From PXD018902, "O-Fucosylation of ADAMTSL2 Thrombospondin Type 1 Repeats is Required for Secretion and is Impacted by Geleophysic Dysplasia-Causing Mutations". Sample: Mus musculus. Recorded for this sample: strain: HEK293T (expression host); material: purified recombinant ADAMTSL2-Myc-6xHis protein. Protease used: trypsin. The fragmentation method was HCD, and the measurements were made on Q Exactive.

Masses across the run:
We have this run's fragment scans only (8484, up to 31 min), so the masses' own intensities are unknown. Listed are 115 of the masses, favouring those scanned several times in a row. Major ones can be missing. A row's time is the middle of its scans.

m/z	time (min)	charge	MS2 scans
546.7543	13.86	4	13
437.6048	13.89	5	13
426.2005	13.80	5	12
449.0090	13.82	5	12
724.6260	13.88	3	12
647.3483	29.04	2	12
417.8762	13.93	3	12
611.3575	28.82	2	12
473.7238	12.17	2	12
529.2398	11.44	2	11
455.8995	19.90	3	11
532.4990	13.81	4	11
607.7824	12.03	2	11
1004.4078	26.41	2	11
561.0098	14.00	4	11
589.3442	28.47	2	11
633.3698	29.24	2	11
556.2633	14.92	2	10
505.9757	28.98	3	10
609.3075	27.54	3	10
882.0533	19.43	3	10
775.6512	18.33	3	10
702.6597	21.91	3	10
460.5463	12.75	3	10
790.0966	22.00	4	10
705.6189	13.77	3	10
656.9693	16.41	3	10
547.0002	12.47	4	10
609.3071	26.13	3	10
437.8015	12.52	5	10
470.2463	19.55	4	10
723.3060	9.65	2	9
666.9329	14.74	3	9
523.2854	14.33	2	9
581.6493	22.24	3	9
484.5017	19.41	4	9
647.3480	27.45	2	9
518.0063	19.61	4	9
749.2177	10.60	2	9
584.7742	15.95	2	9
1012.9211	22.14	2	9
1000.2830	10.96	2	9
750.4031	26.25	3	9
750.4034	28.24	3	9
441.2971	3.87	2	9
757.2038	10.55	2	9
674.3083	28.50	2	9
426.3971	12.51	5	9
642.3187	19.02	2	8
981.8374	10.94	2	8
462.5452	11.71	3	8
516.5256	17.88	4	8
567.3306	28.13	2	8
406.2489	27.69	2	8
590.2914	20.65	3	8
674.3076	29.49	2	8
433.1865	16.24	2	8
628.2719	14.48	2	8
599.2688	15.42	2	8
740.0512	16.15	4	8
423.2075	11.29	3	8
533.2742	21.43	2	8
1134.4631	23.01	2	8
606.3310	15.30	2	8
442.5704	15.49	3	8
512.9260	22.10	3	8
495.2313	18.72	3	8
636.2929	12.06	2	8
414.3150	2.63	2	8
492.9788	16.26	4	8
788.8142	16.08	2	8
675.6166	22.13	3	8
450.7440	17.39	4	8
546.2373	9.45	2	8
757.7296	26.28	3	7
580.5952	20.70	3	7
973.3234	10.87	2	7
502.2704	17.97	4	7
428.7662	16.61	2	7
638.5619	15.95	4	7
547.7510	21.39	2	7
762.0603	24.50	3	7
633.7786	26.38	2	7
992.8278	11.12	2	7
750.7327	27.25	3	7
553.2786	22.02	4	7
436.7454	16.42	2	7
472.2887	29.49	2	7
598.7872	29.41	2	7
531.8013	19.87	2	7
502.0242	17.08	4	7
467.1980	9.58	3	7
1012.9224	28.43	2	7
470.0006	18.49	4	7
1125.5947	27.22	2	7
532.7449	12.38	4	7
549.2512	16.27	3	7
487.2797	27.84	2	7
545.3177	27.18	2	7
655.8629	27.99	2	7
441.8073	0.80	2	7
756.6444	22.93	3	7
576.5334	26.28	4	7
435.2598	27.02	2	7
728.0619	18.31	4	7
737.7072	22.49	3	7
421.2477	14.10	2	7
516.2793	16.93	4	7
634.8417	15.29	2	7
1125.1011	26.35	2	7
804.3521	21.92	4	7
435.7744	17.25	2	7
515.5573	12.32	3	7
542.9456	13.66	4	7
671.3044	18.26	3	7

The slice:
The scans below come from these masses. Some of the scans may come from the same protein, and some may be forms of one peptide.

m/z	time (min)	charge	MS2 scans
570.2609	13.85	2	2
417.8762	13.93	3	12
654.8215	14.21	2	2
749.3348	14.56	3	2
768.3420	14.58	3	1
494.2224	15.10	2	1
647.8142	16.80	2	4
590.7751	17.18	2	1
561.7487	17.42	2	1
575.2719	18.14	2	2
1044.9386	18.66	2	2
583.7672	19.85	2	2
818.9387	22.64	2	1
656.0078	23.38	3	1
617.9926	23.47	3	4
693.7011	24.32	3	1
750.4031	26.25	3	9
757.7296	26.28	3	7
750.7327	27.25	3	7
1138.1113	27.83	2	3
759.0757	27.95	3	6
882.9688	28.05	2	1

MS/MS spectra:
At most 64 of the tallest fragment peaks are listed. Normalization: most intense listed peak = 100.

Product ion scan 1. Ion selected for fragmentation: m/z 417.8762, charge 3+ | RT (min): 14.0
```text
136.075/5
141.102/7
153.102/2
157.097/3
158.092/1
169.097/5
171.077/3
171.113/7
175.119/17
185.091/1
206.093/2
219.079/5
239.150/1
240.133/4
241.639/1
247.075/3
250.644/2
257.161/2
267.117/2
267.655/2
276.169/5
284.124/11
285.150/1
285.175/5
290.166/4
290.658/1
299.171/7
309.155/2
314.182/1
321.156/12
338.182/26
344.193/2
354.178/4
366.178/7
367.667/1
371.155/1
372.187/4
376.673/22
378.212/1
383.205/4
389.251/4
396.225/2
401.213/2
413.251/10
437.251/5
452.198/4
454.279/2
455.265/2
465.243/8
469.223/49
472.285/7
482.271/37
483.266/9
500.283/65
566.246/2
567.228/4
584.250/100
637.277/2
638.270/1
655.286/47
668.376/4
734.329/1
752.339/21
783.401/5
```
Peaks accounted for:
m/z 584.25: y4
m/z 500.28: b5
m/z 469.22: y3
m/z 655.29: y5
m/z 482.27: b5-H2O
m/z 338.18: y2
m/z 376.67: y6^2
m/z 752.34: y6
m/z 175.12: y1
m/z 321.16: y2-NH3
m/z 284.12: internal PAD
m/z 413.25: b4
m/z 472.29: a5
m/z 141.10: internal PA-CO
m/z 299.17: b6^2
m/z 136.08: imm(Y)
m/z 219.08: internal DM-CO
m/z 169.10: internal PA
m/z 783.40: b8
m/z 372.19: internal QGVS
m/z 567.23: y4-NH3
m/z 668.38: b7
m/z 240.13: b2-NH3
m/z 452.20: y3-NH3
m/z 290.17: b6-H2O^2
m/z 247.08: internal DM
m/z 157.10: internal GV
m/z 257.16: b2
m/z 396.23: b4-NH3
m/z 250.64: b5^2
m/z 637.28: y5-H2O
m/z 314.18: b3
m/z 239.15: b2-H2O
m/z 158.09: y1-NH3
m/z 185.09: internal SP
m/z 367.67: y6-H2O^2
m/z 241.64: b5-H2O^2
m/z 290.66: b6-NH3^2
m/z 734.33: y6-H2O
m/z 371.16: internal SPAD
Ranked matches:
1. KQGVSPADMYR [confident]
From: ADAMTS-like protein 2 (Adamtsl2, Q7TSK7)

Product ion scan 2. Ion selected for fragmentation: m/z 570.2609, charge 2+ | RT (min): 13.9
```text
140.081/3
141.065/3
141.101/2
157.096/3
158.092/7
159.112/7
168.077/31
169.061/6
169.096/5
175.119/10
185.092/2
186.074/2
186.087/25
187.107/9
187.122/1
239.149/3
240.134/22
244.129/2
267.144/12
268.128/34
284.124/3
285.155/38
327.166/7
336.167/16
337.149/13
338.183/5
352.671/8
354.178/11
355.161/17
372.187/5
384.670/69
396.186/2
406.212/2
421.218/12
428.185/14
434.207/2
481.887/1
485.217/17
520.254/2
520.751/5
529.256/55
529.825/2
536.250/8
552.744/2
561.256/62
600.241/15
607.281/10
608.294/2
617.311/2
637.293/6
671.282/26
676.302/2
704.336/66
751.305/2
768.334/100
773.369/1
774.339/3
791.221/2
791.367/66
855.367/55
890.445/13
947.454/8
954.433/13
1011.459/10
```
Peaks accounted for:
m/z 768.33: y6
m/z 384.67: y6^2
m/z 791.37: y7-CH4SO
m/z 704.34: y6-CH4SO
m/z 561.26: precursor-H2O^2
m/z 855.37: y7
m/z 285.16: b3
m/z 268.13: b3-NH3
m/z 168.08: b2-H2O
m/z 671.28: y5
m/z 186.09: b2
m/z 485.22: y3
m/z 355.16: b4-NH3
m/z 600.24: y4
m/z 428.19: y7^2
m/z 954.43: y8
m/z 421.22: y3-CH4SO
m/z 267.14: b3-H2O
m/z 354.18: b4-H2O
m/z 1011.46: y9
m/z 607.28: y5-CH4SO
m/z 175.12: y1
m/z 187.11: internal VS
m/z 536.25: y4-CH4SO
m/z 947.45: y9-CH4SO
m/z 352.67: y6-CH4SO^2
m/z 158.09: a2
m/z 159.11: internal VS-CO
m/z 169.06: b2-NH3
m/z 637.29: b7-H2O
m/z 372.19: b4
m/z 338.18: y2
m/z 169.10: internal PA
m/z 157.10: internal GV
m/z 284.12: internal PAD
m/z 751.31: y6-NH3
m/z 141.10: internal PA-CO
m/z 396.19: y7-CH4SO^2
m/z 244.13: internal GVS
m/z 185.09: internal SP
Ranked matches:
1. QGVSPADM(ox)YR [confident]
From: ADAMTS-like protein 2 (Adamtsl2, Q7TSK7)

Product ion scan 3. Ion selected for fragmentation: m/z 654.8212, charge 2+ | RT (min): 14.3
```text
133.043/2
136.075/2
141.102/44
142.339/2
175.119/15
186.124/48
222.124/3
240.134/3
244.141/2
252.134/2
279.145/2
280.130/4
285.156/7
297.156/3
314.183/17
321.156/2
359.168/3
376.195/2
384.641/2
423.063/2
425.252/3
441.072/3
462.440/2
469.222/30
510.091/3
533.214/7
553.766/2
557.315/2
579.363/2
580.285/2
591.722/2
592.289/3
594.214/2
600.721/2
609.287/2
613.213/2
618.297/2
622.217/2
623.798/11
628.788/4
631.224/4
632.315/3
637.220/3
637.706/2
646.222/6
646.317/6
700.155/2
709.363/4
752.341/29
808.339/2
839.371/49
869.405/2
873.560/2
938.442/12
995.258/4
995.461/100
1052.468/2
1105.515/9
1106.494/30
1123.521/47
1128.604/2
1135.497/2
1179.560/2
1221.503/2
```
Against scan 1, the neutral mass is about 57.02 Da heavier. Recurring here: scan 1's y1, y3 and y6. Shifted by that mass: that scan's b2 to 314.18.
Peaks accounted for:
m/z 995.46: y9
m/z 839.37: y7
m/z 1123.52: y10
m/z 469.22: y3
m/z 1106.49: y10-NH3
m/z 752.34: y6
m/z 314.18: b2
m/z 175.12: y1
m/z 938.44: y8
m/z 1105.52: y10-H2O
m/z 285.16: internal QGV
m/z 646.32: precursor-NH3^2
m/z 297.16: b2-NH3
m/z 321.16: y2-NH3
m/z 136.08: imm(Y)
Ranked matches:
1. K(cam)QGVSPADMYR [likely]
2. (cam)-KQGVSPADMYR [unlikely]
From: ADAMTS-like protein 2 (Adamtsl2, Q7TSK7)

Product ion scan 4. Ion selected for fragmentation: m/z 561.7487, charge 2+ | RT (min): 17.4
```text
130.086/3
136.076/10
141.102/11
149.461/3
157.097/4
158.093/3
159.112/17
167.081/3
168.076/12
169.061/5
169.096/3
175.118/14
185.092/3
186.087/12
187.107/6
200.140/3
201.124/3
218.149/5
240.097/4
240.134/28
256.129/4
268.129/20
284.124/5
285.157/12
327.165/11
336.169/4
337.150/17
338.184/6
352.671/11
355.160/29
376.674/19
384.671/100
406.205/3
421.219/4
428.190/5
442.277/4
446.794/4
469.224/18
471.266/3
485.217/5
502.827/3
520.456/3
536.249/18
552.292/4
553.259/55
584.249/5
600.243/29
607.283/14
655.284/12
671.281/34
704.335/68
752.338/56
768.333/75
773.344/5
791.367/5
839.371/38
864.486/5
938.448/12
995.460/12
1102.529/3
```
Relative to scan 2, the neutral mass is about 17.02 Da lighter. Recurring here: scan 2's y1, y2, y3, y4, y5, y6, y6^2 and y7^2. Shifted by that mass: that scan's b2 to 169.06, b3 to 268.13, b4 to 355.16.
Peaks accounted for:
m/z 384.67: y6^2
m/z 768.33: y6
m/z 704.34: y6-CH4SO
m/z 671.28: y5
m/z 600.24: y4
m/z 355.16: b4
m/z 240.13: a3
m/z 268.13: b3
m/z 536.25: y4-CH4SO
m/z 159.11: internal VS-CO
m/z 337.15: b4-H2O
m/z 175.12: y1
m/z 607.28: y5-CH4SO
m/z 352.67: y6-CH4SO^2
m/z 327.17: a4
m/z 141.10: internal PA-CO
m/z 136.08: imm(Y)
m/z 187.11: internal VS
m/z 338.18: y2
m/z 169.06: b2
m/z 428.19: y7^2
m/z 485.22: y3
m/z 284.12: internal PAD
m/z 791.37: y7-CH4SO
m/z 421.22: y3-CH4SO
m/z 256.13: internal SPA
m/z 157.10: internal GV
m/z 169.10: internal PA
m/z 185.09: internal SP
m/z 158.09: y1-NH3
m/z 167.08: internal SP-H2O
Ranked matches:
1. (pyro)-QGVSPADM(ox)YR [confident]
From: ADAMTS-like protein 2 (Adamtsl2, Q7TSK7)

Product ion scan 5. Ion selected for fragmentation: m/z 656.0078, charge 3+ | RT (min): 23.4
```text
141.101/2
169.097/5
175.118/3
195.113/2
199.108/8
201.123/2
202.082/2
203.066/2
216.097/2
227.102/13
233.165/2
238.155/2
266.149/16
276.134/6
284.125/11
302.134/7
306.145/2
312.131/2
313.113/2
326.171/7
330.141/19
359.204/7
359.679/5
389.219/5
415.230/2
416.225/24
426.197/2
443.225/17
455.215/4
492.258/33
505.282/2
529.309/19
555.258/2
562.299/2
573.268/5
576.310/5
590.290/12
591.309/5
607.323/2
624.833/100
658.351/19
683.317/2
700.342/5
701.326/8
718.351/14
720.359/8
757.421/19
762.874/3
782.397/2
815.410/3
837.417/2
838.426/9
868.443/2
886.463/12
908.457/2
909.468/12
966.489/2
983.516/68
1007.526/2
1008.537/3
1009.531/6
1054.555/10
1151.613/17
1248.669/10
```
Peaks accounted for:
m/z 624.83: y12^2
m/z 983.52: y9
m/z 492.26: y9^2
m/z 416.23: y4
m/z 757.42: y7
m/z 658.35: y6
m/z 529.31: y5
m/z 330.14: b3
m/z 443.23: b4
m/z 1151.61: y11
m/z 266.15: internal PPA
m/z 718.35: b6
m/z 227.10: internal PE
m/z 590.29: b5
m/z 886.46: y8
m/z 1248.67: y12
m/z 1054.56: y10
m/z 701.33: b6-NH3
m/z 199.11: internal PE-CO
m/z 326.17: internal PEV
m/z 359.20: y3
m/z 276.13: internal FQ
m/z 389.22: internal QLF
m/z 169.10: internal PA
m/z 700.34: b6-H2O
m/z 576.31: y11^2
m/z 573.27: b5-NH3
m/z 455.22: internal PEVE
m/z 815.41: b7
m/z 175.12: y1
m/z 966.49: y9-NH3
m/z 312.13: b3-H2O
m/z 313.11: b3-NH3
m/z 426.20: b4-NH3
m/z 216.10: internal SQ
m/z 202.08: b2
m/z 141.10: internal PA-CO
m/z 195.11: internal PP
m/z 562.30: a5
m/z 415.23: a4
Ranked matches:
1. NSQLFQPPAPEVELGPSR [confident]
From: ADAMTS-like protein 2 (Adamtsl2, Q7TSK7)

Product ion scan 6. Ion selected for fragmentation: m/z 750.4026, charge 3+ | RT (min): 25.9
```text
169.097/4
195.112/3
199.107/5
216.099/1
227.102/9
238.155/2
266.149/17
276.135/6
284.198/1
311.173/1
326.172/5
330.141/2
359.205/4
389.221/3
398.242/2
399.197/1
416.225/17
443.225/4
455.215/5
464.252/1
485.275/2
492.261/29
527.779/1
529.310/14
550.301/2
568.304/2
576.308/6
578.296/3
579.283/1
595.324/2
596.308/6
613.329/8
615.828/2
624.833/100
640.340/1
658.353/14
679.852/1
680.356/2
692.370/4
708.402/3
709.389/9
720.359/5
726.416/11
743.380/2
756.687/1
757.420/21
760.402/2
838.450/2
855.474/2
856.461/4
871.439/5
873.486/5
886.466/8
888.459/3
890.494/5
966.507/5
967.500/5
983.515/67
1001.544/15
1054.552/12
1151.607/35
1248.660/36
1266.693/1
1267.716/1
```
Relative to scan 5, the neutral mass is about 283.18 Da heavier. Recurring here: scan 5's y8, y9, y9^2, y10, y11, y11^2, y12 and y12^2. Shifted by that mass: that scan's b2 to 485.28 (b5 here), b3 to 613.33 (b6 here), b4 to 726.42 (b7 here), b5 to 873.49 (b8 here), b6 to 1001.54 (b9 here).
Peaks accounted for:
m/z 624.83: y12^2
m/z 983.52: y9
m/z 1248.66: y12
m/z 1151.61: y11
m/z 492.26: y9^2
m/z 757.42: y7
m/z 266.15: internal PPA
m/z 416.23: y4
m/z 1001.54: b9
m/z 529.31: y5
m/z 658.35: y6
m/z 1054.55: y10
m/z 726.42: b7
m/z 227.10: internal PE
m/z 709.39: b7-NH3
m/z 613.33: b6
m/z 886.47: y8
m/z 596.31: b6-NH3
m/z 276.14: internal FQ
m/z 576.31: y11^2
m/z 455.22: internal PEVE
m/z 873.49: b8
m/z 199.11: internal PE-CO
m/z 326.17: internal PEV
m/z 856.46: b8-NH3
m/z 359.21: y3
m/z 443.23: internal LNSQ
m/z 169.10: internal PA
m/z 708.40: b7-H2O
m/z 195.11: internal PP
m/z 389.22: internal QLF
m/z 330.14: internal NSQ
m/z 855.47: b8-H2O
m/z 398.24: b4
m/z 485.28: b5
m/z 615.83: y12-H2O^2
m/z 595.32: b6-H2O
m/z 680.36: y13-NH3^2
m/z 284.20: b3
m/z 679.85: y13-H2O^2
m/z 399.20: y4-NH3
m/z 1266.69: b12
m/z 527.78: y10^2
m/z 640.34: y6-H2O
m/z 216.10: internal SQ
Ranked matches:
1. LGLNSQLFQPPAPEVELGPSR [confident]
From: ADAMTS-like protein 2 (Adamtsl2, Q7TSK7)

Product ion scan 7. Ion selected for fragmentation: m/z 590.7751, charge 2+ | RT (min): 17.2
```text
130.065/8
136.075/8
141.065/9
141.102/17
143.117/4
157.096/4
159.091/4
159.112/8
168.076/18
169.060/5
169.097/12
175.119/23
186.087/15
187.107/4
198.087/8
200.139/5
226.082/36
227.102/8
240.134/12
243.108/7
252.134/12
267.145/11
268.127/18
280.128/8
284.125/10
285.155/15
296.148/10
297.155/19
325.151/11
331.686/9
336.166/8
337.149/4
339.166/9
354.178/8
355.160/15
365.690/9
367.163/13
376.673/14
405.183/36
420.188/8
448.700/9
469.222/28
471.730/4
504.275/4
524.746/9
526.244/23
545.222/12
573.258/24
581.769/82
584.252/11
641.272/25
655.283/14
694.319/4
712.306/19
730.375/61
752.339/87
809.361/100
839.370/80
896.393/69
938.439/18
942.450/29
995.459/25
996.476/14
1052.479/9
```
Peaks accounted for:
m/z 809.36: y6
m/z 581.77: precursor-H2O^2
m/z 896.39: y7
m/z 405.18: y6^2
m/z 469.22: y3
m/z 995.46: y8
m/z 641.27: y4
m/z 175.12: y1
m/z 712.31: y5
m/z 268.13: b3-NH3
m/z 168.08: b2-H2O
m/z 141.10: internal PA-CO
m/z 285.16: b3
m/z 186.09: b2
m/z 355.16: b4-NH3
m/z 169.10: internal PA
m/z 267.15: b3-H2O
m/z 448.70: y7^2
m/z 1052.48: y9
m/z 136.08: imm(Y)
m/z 354.18: b4-H2O
m/z 159.11: internal VS-CO
m/z 169.06: b2-NH3
m/z 187.11: internal VS
m/z 157.10: internal GV
m/z 694.32: b7-H2O
Ranked matches:
1. QGVSPAD(cam)MYR [possible]
2. QGVSPADM(cam)YR [unlikely]
From: ADAMTS-like protein 2 (Adamtsl2, Q7TSK7), if the peptide is right

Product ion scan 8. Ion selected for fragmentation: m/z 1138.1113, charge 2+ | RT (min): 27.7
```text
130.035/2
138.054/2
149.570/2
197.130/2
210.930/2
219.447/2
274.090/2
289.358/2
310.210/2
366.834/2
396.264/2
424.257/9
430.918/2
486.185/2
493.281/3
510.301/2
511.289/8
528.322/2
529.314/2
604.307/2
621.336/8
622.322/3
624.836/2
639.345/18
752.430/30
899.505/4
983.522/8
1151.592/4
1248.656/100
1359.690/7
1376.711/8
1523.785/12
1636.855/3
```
Against scan 6, the neutral mass is about 26.02 Da heavier. Shared peaks include scan 6's y5, y9, y11, y12 and y12^2. Moved by the same mass: that scan's b4 to 424.26, b5 to 511.29, b6 to 639.35, b7 to 752.43, b8 to 899.51.
Peaks accounted for:
m/z 1248.66: y12
m/z 752.43: b7
m/z 639.35: b6
m/z 1523.79: y14
m/z 424.26: b4
m/z 1376.71: y13
m/z 511.29: b5
m/z 983.52: y9
m/z 621.34: b6-H2O
m/z 1359.69: y13-NH3
m/z 1151.59: y11
m/z 899.51: b8
m/z 1636.86: y15
m/z 622.32: b6-NH3
m/z 493.28: b5-H2O
m/z 624.84: y12^2
m/z 529.31: y5
m/z 197.13: b2
m/z 310.21: b3
Ranked matches:
1. (+26)-LGLNSQLFQPPAPEVELGPSR [probable]
From: ADAMTS-like protein 2 (Adamtsl2, Q7TSK7)

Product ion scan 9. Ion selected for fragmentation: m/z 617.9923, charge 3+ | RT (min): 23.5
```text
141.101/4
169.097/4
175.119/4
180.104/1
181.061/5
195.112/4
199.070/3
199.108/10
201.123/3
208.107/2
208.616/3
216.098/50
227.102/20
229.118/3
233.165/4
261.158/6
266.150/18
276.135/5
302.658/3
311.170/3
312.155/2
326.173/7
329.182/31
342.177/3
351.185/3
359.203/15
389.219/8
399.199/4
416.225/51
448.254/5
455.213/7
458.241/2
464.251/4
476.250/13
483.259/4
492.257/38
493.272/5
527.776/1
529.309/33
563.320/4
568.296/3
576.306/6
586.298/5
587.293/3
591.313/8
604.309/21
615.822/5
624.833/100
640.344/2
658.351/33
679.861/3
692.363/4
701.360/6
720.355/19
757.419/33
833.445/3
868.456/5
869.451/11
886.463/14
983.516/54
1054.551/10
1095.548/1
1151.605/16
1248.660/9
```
Against scan 5, this peptide measures about 114.05 Da lighter. Shared peaks include that scan's y8, y9, y9^2, y10, y11, y11^2, y12 and y12^2. Shifted by that mass: scan 5's b3 to 216.10 (b2 here), b4 to 329.18 (b3 here), b5 to 476.25 (b4 here), b6 to 604.31 (b5 here), b7 to 701.36 (b6 here).
Peaks accounted for:
m/z 624.83: y12^2
m/z 983.52: y9
m/z 416.23: y4
m/z 216.10: b2
m/z 492.26: y9^2
m/z 658.35: y6
m/z 529.31: y5
m/z 757.42: y7
m/z 329.18: b3
m/z 604.31: b5
m/z 227.10: internal PE
m/z 266.15: internal PPA
m/z 1151.61: y11
m/z 359.20: y3
m/z 886.46: y8
m/z 476.25: b4
m/z 869.45: b8
m/z 1054.55: y10
m/z 199.11: internal PE-CO
m/z 1248.66: y12
m/z 591.31: internal PPAPEV
m/z 389.22: internal QLF
m/z 326.17: internal PEV
m/z 455.21: internal PEVE
m/z 576.31: y11^2
m/z 701.36: b6
m/z 261.16: internal LF
m/z 448.25: a4
m/z 586.30: b5-H2O
m/z 276.14: internal FQ
m/z 868.46: y8-H2O
m/z 615.82: y12-H2O^2
m/z 175.12: y1
m/z 233.17: internal LF-CO
m/z 483.26: y9-H2O^2
m/z 399.20: y4-NH3
m/z 169.10: internal PA
m/z 195.11: internal PP
m/z 141.10: internal PA-CO
m/z 199.07: b2-NH3
m/z 201.12: internal EV-CO
m/z 208.62: y4^2
m/z 311.17: b3-H2O
m/z 568.30: internal PEVEL
m/z 342.18: y3-NH3
m/z 229.12: internal EV
m/z 679.86: y13-H2O^2
m/z 640.34: y6-H2O
m/z 312.16: b3-NH3
m/z 458.24: b4-H2O
m/z 180.10: y3^2
m/z 1095.55: b10
m/z 527.78: y10^2
Ranked matches:
1. SQLFQPPAPEVELGPSR [confident]
From: ADAMTS-like protein 2 (Adamtsl2, Q7TSK7)

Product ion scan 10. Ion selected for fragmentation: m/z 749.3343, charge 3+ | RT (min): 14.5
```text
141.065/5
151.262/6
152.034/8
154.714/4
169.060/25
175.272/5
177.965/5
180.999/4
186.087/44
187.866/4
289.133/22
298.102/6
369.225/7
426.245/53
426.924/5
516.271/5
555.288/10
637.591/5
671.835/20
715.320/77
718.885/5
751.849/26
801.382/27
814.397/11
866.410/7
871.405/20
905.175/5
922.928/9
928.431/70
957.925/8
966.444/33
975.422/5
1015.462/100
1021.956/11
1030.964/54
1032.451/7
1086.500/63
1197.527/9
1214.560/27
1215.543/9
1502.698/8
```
Peaks accounted for:
m/z 1015.46: y10
m/z 715.32: y6
m/z 928.43: y9
m/z 1086.50: y11
m/z 1030.96: y19^2
m/z 426.25: y4
m/z 186.09: b2
m/z 966.44: y18^2
m/z 801.38: y15^2
m/z 1214.56: y12
m/z 751.85: y14^2
m/z 169.06: b2-NH3
m/z 289.13: internal C(cam)K
m/z 871.41: y8
m/z 671.84: y13^2
m/z 814.40: y7
m/z 1021.96: y19-H2O^2
m/z 555.29: y5
m/z 922.93: y17^2
m/z 1197.53: y12-NH3
m/z 1502.70: y14
m/z 957.93: y18-NH3^2
m/z 369.23: y3
m/z 1032.45: b9
m/z 298.10: b3-NH3
Ranked matches:
1. GQESNEVC(cam)KQASGGVC(cam)EGPPR [confident]
From: ADAMTS-like protein 2 (Adamtsl2, Q7TSK7)

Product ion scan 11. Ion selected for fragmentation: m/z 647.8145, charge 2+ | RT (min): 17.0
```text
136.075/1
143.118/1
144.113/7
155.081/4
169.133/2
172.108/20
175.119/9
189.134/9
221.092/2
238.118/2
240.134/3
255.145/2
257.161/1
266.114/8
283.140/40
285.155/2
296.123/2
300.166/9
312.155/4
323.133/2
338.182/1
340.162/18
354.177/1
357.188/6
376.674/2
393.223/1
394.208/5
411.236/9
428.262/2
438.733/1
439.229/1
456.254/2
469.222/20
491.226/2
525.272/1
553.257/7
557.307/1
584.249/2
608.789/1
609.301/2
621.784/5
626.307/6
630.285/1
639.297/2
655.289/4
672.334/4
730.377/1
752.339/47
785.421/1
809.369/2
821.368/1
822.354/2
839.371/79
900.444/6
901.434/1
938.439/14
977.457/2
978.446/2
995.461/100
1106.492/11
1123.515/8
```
Compared with scan 1, the neutral mass is about 43.01 Da heavier. Shared peaks include scan 1's y1, y2, y3, y4, y5, y6 and y6^2. Moved by the same mass: that scan's b2 to 300.17, b3 to 357.19, b4 to 456.25.
Peaks accounted for:
m/z 995.46: y9
m/z 839.37: y7
m/z 752.34: y6
m/z 283.14: b2-NH3
m/z 172.11: b1
m/z 469.22: y3
m/z 340.16: b3-NH3
m/z 938.44: y8
m/z 1106.49: y10-NH3
m/z 175.12: y1
m/z 300.17: b2
m/z 1123.52: y10
m/z 553.26: y10-H2O^2
m/z 144.11: a1
m/z 357.19: b3
m/z 655.29: y5
m/z 977.46: y9-H2O
m/z 428.26: a4
m/z 376.67: y6^2
m/z 639.30: precursor-NH3^2
m/z 456.25: b4
m/z 584.25: y4
m/z 285.16: internal QGV
m/z 338.18: y2
m/z 439.23: b4-NH3
m/z 136.08: imm(Y)
m/z 821.37: y7-H2O
m/z 525.27: b5-H2O
Ranked matches:
1. (carb)-KQGVSPADMYR [probable]
From: ADAMTS-like protein 2 (Adamtsl2, Q7TSK7)

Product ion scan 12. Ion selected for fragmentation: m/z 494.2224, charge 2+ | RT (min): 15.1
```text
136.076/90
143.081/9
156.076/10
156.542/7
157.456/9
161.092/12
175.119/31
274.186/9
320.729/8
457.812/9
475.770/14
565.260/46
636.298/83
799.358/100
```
Peaks accounted for:
m/z 799.36: y6
m/z 136.08: imm(Y)
m/z 636.30: y5
m/z 565.26: y4
m/z 175.12: y1
m/z 161.09: a2
m/z 274.19: y2
Ranked matches:
1. STYAMC(cam)VR [confident]
From: ADAMTS-like protein 2 (Adamtsl2, Q7TSK7)

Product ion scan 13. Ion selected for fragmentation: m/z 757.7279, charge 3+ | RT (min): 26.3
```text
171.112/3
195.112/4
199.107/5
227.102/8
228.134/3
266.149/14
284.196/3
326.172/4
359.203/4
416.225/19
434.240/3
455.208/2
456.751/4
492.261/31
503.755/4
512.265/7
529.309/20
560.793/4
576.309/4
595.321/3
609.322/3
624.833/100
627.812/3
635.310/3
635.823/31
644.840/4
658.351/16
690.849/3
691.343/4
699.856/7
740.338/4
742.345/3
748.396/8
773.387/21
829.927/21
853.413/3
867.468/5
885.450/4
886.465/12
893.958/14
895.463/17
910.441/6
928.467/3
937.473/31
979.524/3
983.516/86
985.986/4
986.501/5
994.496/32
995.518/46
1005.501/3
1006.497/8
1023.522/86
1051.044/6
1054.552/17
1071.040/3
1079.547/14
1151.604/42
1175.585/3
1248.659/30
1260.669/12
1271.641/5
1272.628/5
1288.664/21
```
Peaks accounted for: no ion series assigned
Ranked matches: unidentified

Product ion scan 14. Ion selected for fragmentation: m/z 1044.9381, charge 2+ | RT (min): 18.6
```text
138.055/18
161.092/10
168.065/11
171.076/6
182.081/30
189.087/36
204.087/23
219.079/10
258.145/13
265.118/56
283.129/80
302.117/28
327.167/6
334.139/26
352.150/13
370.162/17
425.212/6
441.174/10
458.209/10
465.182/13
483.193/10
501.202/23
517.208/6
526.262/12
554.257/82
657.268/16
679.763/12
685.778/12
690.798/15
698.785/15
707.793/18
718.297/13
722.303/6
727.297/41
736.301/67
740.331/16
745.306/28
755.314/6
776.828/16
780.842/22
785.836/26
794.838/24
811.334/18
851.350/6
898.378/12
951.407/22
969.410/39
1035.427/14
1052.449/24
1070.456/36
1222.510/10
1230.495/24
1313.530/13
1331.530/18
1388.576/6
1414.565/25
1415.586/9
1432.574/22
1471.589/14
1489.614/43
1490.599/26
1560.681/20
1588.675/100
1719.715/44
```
Peaks accounted for:
m/z 1588.68: b15
m/z 554.26: b5
m/z 283.13: y2
m/z 736.30: b14-H2O^2
m/z 265.12: y2-H2O
m/z 1719.72: b16
m/z 1489.61: b14
m/z 969.41: b9
m/z 189.09: internal ST
m/z 1070.46: b10
m/z 182.08: y1
m/z 745.31: b14^2
m/z 785.84: b15-H2O^2
m/z 1414.57: b13-H2O
m/z 1230.50: b11
m/z 1052.45: b10-H2O
m/z 794.84: b15^2
m/z 501.20: y4
m/z 1432.57: b13
m/z 951.41: b9-H2O
m/z 1560.68: a15
m/z 811.33: b7
m/z 1331.53: b12
m/z 707.79: b13-H2O^2
m/z 370.16: y3
m/z 657.27: b12-H2O^2
m/z 740.33: y7-H2O
m/z 1471.59: b14-H2O
m/z 1313.53: b12-H2O
m/z 352.15: y3-H2O
m/z 258.15: internal TGV
m/z 898.38: b8
m/z 526.26: a5
m/z 483.19: y4-H2O
m/z 219.08: internal MS
m/z 441.17: internal SSHE
m/z 161.09: internal ST-CO
m/z 425.21: b4
m/z 851.35: b16-H2O^2
m/z 517.21: internal PC(cam)SAT
m/z 171.08: internal ST-H2O
Ranked matches:
1. LSSHEPC(cam)SATC(cam)TTGVMSTY [confident]
From: ADAMTS-like protein 2 (Adamtsl2, Q7TSK7)

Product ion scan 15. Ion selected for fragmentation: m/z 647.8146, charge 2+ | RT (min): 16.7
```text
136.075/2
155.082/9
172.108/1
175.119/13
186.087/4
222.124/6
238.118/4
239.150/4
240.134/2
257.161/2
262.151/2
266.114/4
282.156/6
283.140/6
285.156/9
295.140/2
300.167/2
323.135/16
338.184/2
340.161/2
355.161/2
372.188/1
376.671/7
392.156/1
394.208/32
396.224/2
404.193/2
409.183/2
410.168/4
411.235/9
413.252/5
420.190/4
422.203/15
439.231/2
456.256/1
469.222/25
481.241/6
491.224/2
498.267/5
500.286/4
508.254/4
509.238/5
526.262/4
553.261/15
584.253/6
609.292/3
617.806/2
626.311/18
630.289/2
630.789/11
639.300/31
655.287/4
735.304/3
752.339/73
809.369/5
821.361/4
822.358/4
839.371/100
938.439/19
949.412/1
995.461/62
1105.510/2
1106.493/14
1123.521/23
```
The same precursor as scan 11 and at about the same time. Recurring here: scan 11's y4, y5, y6, y6^2, y7, y8, y9 and y10.
Peaks accounted for:
m/z 839.37: y7
m/z 752.34: y6
m/z 995.46: y9
m/z 639.30: precursor-NH3^2
m/z 469.22: y3
m/z 1123.52: y10
m/z 938.44: y8
m/z 553.26: y10-H2O^2
m/z 1106.49: y10-NH3
m/z 175.12: y1
m/z 285.16: internal QGV
m/z 376.67: y6^2
m/z 584.25: y4
m/z 282.16: b2-H2O
m/z 283.14: b2-NH3
m/z 655.29: y5
m/z 822.36: y7-H2O isotope
m/z 420.19: y7^2
m/z 821.36: y7-H2O
m/z 186.09: internal QG
m/z 526.26: b5-NH3
m/z 340.16: b3-NH3
m/z 338.18: y2
m/z 300.17: b2
m/z 1105.51: y10-H2O
m/z 136.08: imm(Y)
m/z 439.23: b4-NH3
m/z 372.19: internal QGVS
m/z 456.26: b4
m/z 172.11: b1
Ranked matches:
1. (carb)-KQGVSPADMYR [probable]
From: ADAMTS-like protein 2 (Adamtsl2, Q7TSK7)

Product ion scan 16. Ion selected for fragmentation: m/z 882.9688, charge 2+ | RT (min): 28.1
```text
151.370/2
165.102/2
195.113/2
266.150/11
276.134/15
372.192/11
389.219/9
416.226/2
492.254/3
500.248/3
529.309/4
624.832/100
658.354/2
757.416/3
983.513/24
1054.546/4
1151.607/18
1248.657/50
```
Against scan 9, the neutral mass is about 87.03 Da lighter. The peaks in common include scan 9's y5, y6, y7, y9, y10, y11, y12 and y12^2. Shifted by that mass: that scan's b4 to 389.22 (b3 here).
Peaks accounted for:
m/z 624.83: y12^2
m/z 1248.66: y12
m/z 983.51: y9
m/z 1151.61: y11
m/z 276.13: internal FQ
m/z 266.15: internal PPA
m/z 372.19: b3-NH3
m/z 389.22: b3
m/z 529.31: y5
m/z 1054.55: y10
m/z 500.25: b4-NH3
m/z 757.42: y7
m/z 416.23: y4
m/z 658.35: y6
m/z 195.11: internal PP
Ranked matches:
1. QLFQPPAPEVELGPSR [confident]
From: ADAMTS-like protein 2 (Adamtsl2, Q7TSK7)

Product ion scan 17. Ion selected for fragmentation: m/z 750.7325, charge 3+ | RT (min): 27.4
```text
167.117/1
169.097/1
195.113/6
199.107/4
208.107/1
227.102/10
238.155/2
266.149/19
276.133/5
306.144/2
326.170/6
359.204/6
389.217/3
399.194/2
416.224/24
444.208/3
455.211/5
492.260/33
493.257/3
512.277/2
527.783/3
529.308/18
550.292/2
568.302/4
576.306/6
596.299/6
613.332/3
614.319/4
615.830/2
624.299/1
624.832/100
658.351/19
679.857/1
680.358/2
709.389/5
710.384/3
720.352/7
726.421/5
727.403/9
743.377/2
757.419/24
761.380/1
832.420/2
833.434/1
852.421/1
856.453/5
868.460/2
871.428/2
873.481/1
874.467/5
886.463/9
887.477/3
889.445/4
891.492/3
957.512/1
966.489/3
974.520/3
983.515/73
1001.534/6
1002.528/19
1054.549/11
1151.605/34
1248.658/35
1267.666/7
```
Relative to scan 6, this peptide measures about 0.99 Da heavier. Shared peaks include that scan's y9, y9^2, y10, y10^2, y11, y11^2, y12 and y12^2. Shifted by that mass: scan 6's b6 to 614.32, b7 to 727.40, b8 to 874.47, b9 to 1002.53, b12 to 1267.67.
Peaks accounted for:
m/z 624.83: y12^2
m/z 983.52: y9
m/z 1248.66: y12
m/z 1151.61: y11
m/z 492.26: y9^2
m/z 416.22: y4
m/z 757.42: y7
m/z 1002.53: b9
m/z 266.15: internal PPA
m/z 658.35: y6
m/z 529.31: y5
m/z 1054.55: y10
m/z 227.10: internal PE
m/z 886.46: y8
m/z 727.40: b7
m/z 1267.67: b12
m/z 596.30: b6-H2O
m/z 195.11: internal PP
m/z 576.31: y11^2
m/z 359.20: y3
m/z 326.17: internal PEV
m/z 874.47: b8
m/z 709.39: b7-H2O
m/z 276.13: internal FQ
m/z 455.21: internal PEVE
m/z 856.45: b8-H2O
m/z 199.11: internal PE-CO
m/z 614.32: b6
m/z 389.22: internal QLF
m/z 444.21: internal LN(deam)SQ
m/z 966.49: y9-NH3
m/z 527.78: y10^2
m/z 615.83: y12-H2O^2
m/z 512.28: y5-NH3
m/z 399.19: y4-NH3
m/z 680.36: y13-H2O^2 isotope
m/z 167.12: internal PP-CO
m/z 679.86: y13-H2O^2
m/z 169.10: internal PA
Ranked matches:
1. LGLN(deam)SQLFQPPAPEVELGPSR [likely]
2. LGLNSQ(deam)LFQPPAPEVELGPSR [unlikely]
From: ADAMTS-like protein 2 (Adamtsl2, Q7TSK7)

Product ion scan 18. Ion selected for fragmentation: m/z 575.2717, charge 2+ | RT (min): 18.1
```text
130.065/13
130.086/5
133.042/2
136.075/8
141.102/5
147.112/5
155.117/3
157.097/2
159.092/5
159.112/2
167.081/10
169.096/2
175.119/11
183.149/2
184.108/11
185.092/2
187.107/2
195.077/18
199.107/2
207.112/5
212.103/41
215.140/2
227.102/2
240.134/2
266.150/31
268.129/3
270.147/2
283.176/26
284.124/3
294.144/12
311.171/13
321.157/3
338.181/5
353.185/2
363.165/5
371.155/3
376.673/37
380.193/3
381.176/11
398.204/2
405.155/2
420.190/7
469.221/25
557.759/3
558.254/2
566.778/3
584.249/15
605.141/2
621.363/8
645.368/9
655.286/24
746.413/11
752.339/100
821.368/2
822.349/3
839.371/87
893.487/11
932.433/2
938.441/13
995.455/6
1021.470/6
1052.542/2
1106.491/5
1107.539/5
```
Relative to scan 1, this peptide measures about 102.08 Da lighter. Shared peaks include that scan's y1, y2, y3, y4, y5, y6 and y6^2. Shifted by that mass: scan 1's b3 to 212.10 (b2 here), b4 to 311.17 (b3 here), b5 to 398.20 (b4 here).
Peaks accounted for:
m/z 752.34: y6
m/z 839.37: y7
m/z 212.10: b2
m/z 376.67: y6^2
m/z 283.18: a3
m/z 469.22: y3
m/z 655.29: y5
m/z 195.08: b2-NH3
m/z 584.25: y4
m/z 311.17: b3
m/z 938.44: y8
m/z 294.14: b3-NH3
m/z 184.11: a2
m/z 175.12: y1
m/z 381.18: b4-NH3
m/z 167.08: internal SP-H2O
m/z 136.08: imm(Y)
m/z 420.19: y7^2
m/z 995.46: y9
m/z 338.18: y2
m/z 141.10: internal PA-CO
m/z 321.16: y2-NH3
m/z 380.19: b4-H2O
m/z 371.16: internal SPAD
m/z 284.12: internal PAD
m/z 822.35: y7-NH3
m/z 821.37: y7-H2O
m/z 157.10: internal GV
m/z 159.11: internal VS-CO
m/z 398.20: b4
m/z 187.11: internal VS
m/z 185.09: internal SP
m/z 169.10: internal PA
Ranked matches:
1. (+26)-QGVSPADMYR [probable]
From: ADAMTS-like protein 2 (Adamtsl2, Q7TSK7)

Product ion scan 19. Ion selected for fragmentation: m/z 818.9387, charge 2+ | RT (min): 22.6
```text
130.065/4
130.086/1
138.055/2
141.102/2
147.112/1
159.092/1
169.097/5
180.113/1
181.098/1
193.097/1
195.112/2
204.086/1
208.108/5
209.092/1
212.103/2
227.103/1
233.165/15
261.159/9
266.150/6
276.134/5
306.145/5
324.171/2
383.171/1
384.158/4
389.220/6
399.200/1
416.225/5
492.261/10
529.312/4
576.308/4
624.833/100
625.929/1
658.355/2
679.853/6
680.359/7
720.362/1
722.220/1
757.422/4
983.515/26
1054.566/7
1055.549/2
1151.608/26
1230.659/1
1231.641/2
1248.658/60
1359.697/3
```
Compared with scan 16, the neutral mass is about 128.06 Da lighter. Shared peaks include that scan's y5, y6, y7, y9, y10, y11, y12 and y12^2. Moved by the same mass: that scan's b3 to 261.16 (b2 here).
Peaks accounted for:
m/z 624.83: y12^2
m/z 1248.66: y12
m/z 983.52: y9
m/z 1151.61: y11
m/z 233.17: a2
m/z 492.26: y9^2
m/z 261.16: b2
m/z 680.36: y13-NH3^2
m/z 1054.57: y10
m/z 266.15: internal PPA
m/z 679.85: y13-H2O^2
m/z 389.22: b3
m/z 276.13: internal FQ
m/z 416.23: y4
m/z 169.10: internal PA
m/z 529.31: y5
m/z 757.42: y7
m/z 576.31: y11^2
m/z 1359.70: y13-NH3
m/z 1231.64: y12-NH3
m/z 141.10: internal PA-CO
m/z 658.36: y6
m/z 195.11: internal PP
m/z 209.09: internal PE-H2O
m/z 227.10: internal PE
m/z 399.20: y4-NH3
m/z 1230.66: y12-H2O
Ranked matches:
1. LFQPPAPEVELGPSR [confident]
From: ADAMTS-like protein 2 (Adamtsl2, Q7TSK7)

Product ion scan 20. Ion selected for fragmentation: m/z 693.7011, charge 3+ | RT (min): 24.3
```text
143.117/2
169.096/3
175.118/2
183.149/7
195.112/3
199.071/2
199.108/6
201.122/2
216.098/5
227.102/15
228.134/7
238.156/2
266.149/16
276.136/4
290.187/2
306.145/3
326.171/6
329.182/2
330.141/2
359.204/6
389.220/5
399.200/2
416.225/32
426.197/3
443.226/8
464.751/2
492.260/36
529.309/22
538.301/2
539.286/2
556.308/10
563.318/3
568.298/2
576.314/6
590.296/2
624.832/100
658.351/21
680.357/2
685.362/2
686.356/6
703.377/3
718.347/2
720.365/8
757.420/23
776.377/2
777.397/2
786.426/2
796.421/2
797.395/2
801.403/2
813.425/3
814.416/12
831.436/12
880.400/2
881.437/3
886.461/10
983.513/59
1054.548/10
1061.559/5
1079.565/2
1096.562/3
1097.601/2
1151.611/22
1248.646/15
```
Compared with scan 5, this peptide measures about 113.08 Da heavier. Recurring here: that scan's y7, y8, y9, y9^2, y10, y11, y12 and y12^2. Moved by the same mass: that scan's b3 to 443.23 (b4 here), b4 to 556.31 (b5 here), b5 to 703.38 (b6 here), b6 to 831.44 (b7 here).
Peaks accounted for:
m/z 624.83: y12^2
m/z 983.51: y9
m/z 492.26: y9^2
m/z 416.23: y4
m/z 757.42: y7
m/z 1151.61: y11
m/z 529.31: y5
m/z 658.35: y6
m/z 266.15: internal PPA
m/z 227.10: internal PE
m/z 1248.65: y12
m/z 814.42: b7-NH3
m/z 831.44: b7
m/z 556.31: b5
m/z 1054.55: y10
m/z 886.46: y8
m/z 443.23: b4
m/z 228.13: b2
m/z 686.36: b6-NH3
m/z 326.17: internal PEV
m/z 359.20: y3
m/z 199.11: internal PE-CO
m/z 216.10: internal SQ
m/z 389.22: internal QLF
m/z 276.14: internal FQ
m/z 195.11: internal PP
m/z 426.20: b4-NH3
m/z 813.43: b7-H2O
m/z 703.38: b6
m/z 169.10: internal PA
m/z 539.29: b5-NH3
m/z 175.12: y1
m/z 329.18: internal SQL
m/z 538.30: b5-H2O
m/z 399.20: y4-NH3
m/z 685.36: b6-H2O
m/z 330.14: internal NSQ
m/z 568.30: internal PEVEL
Ranked matches:
1. LNSQLFQPPAPEVELGPSR [confident]
From: ADAMTS-like protein 2 (Adamtsl2, Q7TSK7)

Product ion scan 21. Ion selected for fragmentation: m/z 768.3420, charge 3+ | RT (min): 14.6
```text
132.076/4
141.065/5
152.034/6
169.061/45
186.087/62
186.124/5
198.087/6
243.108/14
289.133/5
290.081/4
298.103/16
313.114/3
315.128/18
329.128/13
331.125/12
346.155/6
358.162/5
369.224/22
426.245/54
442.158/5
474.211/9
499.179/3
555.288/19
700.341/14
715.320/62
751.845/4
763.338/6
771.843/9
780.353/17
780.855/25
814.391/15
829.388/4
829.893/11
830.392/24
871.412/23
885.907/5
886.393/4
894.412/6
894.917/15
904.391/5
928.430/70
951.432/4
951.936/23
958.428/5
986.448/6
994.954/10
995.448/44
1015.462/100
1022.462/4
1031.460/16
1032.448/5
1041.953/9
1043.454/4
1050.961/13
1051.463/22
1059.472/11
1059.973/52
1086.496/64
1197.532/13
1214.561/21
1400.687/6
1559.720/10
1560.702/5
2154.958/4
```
Relative to scan 10, the neutral mass is about 57.02 Da heavier. The peaks in common include scan 10's y5, y6, y7, y8, y9, y10, y11 and y12. Moved by the same mass, divided by the ion's charge: scan 10's y13^2 to 700.34, y14 to 1559.72, y14^2 to 780.35, y15^2 to 829.89, y17^2 to 951.43.
Peaks accounted for:
m/z 1015.46: y10
m/z 928.43: y9
m/z 1086.50: y11
m/z 715.32: y6
m/z 186.09: b2
m/z 426.25: y4
m/z 169.06: b2-NH3
m/z 780.86: y14^2 isotope
m/z 871.41: y8
m/z 1051.46: y19-NH3^2 isotope
m/z 369.22: y3
m/z 1214.56: y12
m/z 555.29: y5
m/z 315.13: b3
m/z 780.35: y14^2
m/z 298.10: b3-NH3
m/z 814.39: y7
m/z 700.34: y13^2
m/z 1050.96: y19-NH3^2
m/z 1197.53: y12-NH3
m/z 331.13: internal ESN
m/z 829.89: y15^2
m/z 1059.47: y19^2
m/z 1559.72: y14
m/z 994.95: y18^2
m/z 474.21: internal C(cam)K(cam)Q
m/z 771.84: y14-NH3^2
m/z 986.45: y18-NH3^2
m/z 894.41: y16^2
m/z 346.16: internal C(cam)K(cam)
m/z 885.91: y16-NH3^2
m/z 358.16: y6^2
m/z 951.43: y17^2
m/z 290.08: internal C(cam)E
m/z 313.11: internal ESN-H2O
m/z 499.18: b5-NH3
Ranked matches:
1. GQESNEVC(cam)K(cam)QASGGVC(cam)EGPPR [likely]
From: ADAMTS-like protein 2 (Adamtsl2, Q7TSK7), if the peptide is right

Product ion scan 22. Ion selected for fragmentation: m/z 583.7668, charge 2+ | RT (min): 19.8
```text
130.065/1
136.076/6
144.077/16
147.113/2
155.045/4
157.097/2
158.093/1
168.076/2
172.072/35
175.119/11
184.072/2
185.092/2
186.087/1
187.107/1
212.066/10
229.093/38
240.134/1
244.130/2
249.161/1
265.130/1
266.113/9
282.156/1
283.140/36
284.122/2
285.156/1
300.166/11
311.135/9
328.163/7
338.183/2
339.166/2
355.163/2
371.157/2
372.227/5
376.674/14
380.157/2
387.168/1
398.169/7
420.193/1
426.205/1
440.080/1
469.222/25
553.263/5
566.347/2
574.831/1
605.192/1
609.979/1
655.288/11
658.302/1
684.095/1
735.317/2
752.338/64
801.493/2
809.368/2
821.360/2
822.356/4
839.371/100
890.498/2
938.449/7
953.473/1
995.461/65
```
Against scan 11, the neutral mass is about 128.10 Da lighter. Recurring here: that scan's y2, y3, y5, y6, y6^2, y7, y8 and y9. Shifted by that mass: that scan's b2 to 172.07 (b1 here), b3 to 229.09 (b2 here), b4 to 328.16 (b3 here).
Peaks accounted for:
m/z 839.37: y7
m/z 995.46: y9
m/z 752.34: y6
m/z 229.09: b2
m/z 172.07: b1
m/z 469.22: y3
m/z 144.08: a1
m/z 376.67: y6^2
m/z 655.29: y5
m/z 175.12: y1
m/z 300.17: a3
m/z 212.07: b2-NH3
m/z 311.14: b3-NH3
m/z 398.17: b4-NH3
m/z 328.16: b3
m/z 938.45: y8
m/z 136.08: imm(Y)
m/z 735.32: y6-NH3
m/z 338.18: y2
m/z 244.13: internal GVS
m/z 821.36: y7-H2O
m/z 371.16: internal SPAD
m/z 185.09: internal SP
m/z 157.10: internal GV
m/z 284.12: internal PAD
m/z 420.19: y7^2
m/z 187.11: internal VS
m/z 158.09: y1-NH3
Ranked matches:
1. (carb)-QGVSPADMYR [likely]
From: ADAMTS-like protein 2 (Adamtsl2, Q7TSK7), if the peptide is right

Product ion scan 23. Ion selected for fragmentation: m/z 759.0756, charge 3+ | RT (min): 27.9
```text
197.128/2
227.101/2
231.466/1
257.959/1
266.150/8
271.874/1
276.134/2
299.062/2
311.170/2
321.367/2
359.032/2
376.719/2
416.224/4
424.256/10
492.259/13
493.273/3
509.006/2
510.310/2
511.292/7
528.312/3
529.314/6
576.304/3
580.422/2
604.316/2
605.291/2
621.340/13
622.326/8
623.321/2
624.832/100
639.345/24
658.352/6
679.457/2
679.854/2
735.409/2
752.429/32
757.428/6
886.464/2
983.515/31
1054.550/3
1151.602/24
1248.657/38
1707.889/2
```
Same neutral mass as scan 8, at another charge and at about the same time. Recurring here: that scan's b5, b6, b7, y5, y9, y11, y12 and y12^2.
Peaks accounted for:
m/z 624.83: y12^2
m/z 1248.66: y12
m/z 752.43: b7
m/z 983.52: y9
m/z 1151.60: y11
m/z 639.35: b6
m/z 621.34: b6-H2O
m/z 492.26: y9^2
m/z 424.26: b4
m/z 266.15: internal PPA
m/z 511.29: b5
m/z 529.31: y5
m/z 658.35: y6
m/z 416.22: y4
m/z 576.30: y11^2
m/z 1054.55: y10
m/z 493.27: b5-H2O
m/z 276.13: internal FQ
m/z 735.41: b7-NH3
m/z 197.13: b2
m/z 679.85: y13-H2O^2
m/z 886.46: y8
m/z 227.10: internal PE
Ranked matches:
1. (+26)-LGLNSQLFQPPAPEVELGPSR [probable]
From: ADAMTS-like protein 2 (Adamtsl2, Q7TSK7)

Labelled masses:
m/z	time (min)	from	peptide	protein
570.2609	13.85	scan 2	QGVSPADM(ox)YR	Adamtsl2
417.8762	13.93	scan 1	KQGVSPADMYR	Adamtsl2
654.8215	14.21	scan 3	K(cam)QGVSPADMYR (site uncertain)	Adamtsl2
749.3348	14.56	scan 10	GQESNEVC(cam)KQASGGVC(cam)EGPPR	Adamtsl2
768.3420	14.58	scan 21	GQESNEVC(cam)K(cam)QASGGVC(cam)EGPPR (uncertain)	Adamtsl2, if the peptide is right
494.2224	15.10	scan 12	STYAMC(cam)VR	Adamtsl2
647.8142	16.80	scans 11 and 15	(carb)-KQGVSPADMYR	Adamtsl2
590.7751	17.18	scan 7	QGVSPAD(cam)MYR (only a guess)	Adamtsl2, if the peptide is right
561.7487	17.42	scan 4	(pyro)-QGVSPADM(ox)YR	Adamtsl2
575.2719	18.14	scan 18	(+26)-QGVSPADMYR	Adamtsl2
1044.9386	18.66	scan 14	LSSHEPC(cam)SATC(cam)TTGVMSTY	Adamtsl2
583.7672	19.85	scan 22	(carb)-QGVSPADMYR (uncertain)	Adamtsl2, if the peptide is right
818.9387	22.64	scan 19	LFQPPAPEVELGPSR	Adamtsl2
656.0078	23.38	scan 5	NSQLFQPPAPEVELGPSR	Adamtsl2
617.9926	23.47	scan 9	SQLFQPPAPEVELGPSR	Adamtsl2
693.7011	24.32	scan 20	LNSQLFQPPAPEVELGPSR	Adamtsl2
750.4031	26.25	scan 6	LGLNSQLFQPPAPEVELGPSR	Adamtsl2
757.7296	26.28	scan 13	unknown	-
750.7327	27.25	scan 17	LGLN(deam)SQLFQPPAPEVELGPSR (site uncertain)	Adamtsl2
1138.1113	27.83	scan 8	(+26)-LGLNSQLFQPPAPEVELGPSR	Adamtsl2
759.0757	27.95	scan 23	(+26)-LGLNSQLFQPPAPEVELGPSR	Adamtsl2
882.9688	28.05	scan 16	QLFQPPAPEVELGPSR	Adamtsl2

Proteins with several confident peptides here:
- Scans 1, 2, 3, 4, 5, 6, 8, 9, 10, 11, 12, 14, 15, 16, 17, 18, 19, 20 and 23: 11 peptides of ADAMTS-like protein 2 (Adamtsl2, Q7TSK7). These scans cover residues 386-427, 563-573 and 576-599 of its 957 residues. Scans 7, 21 and 22 may belong here too.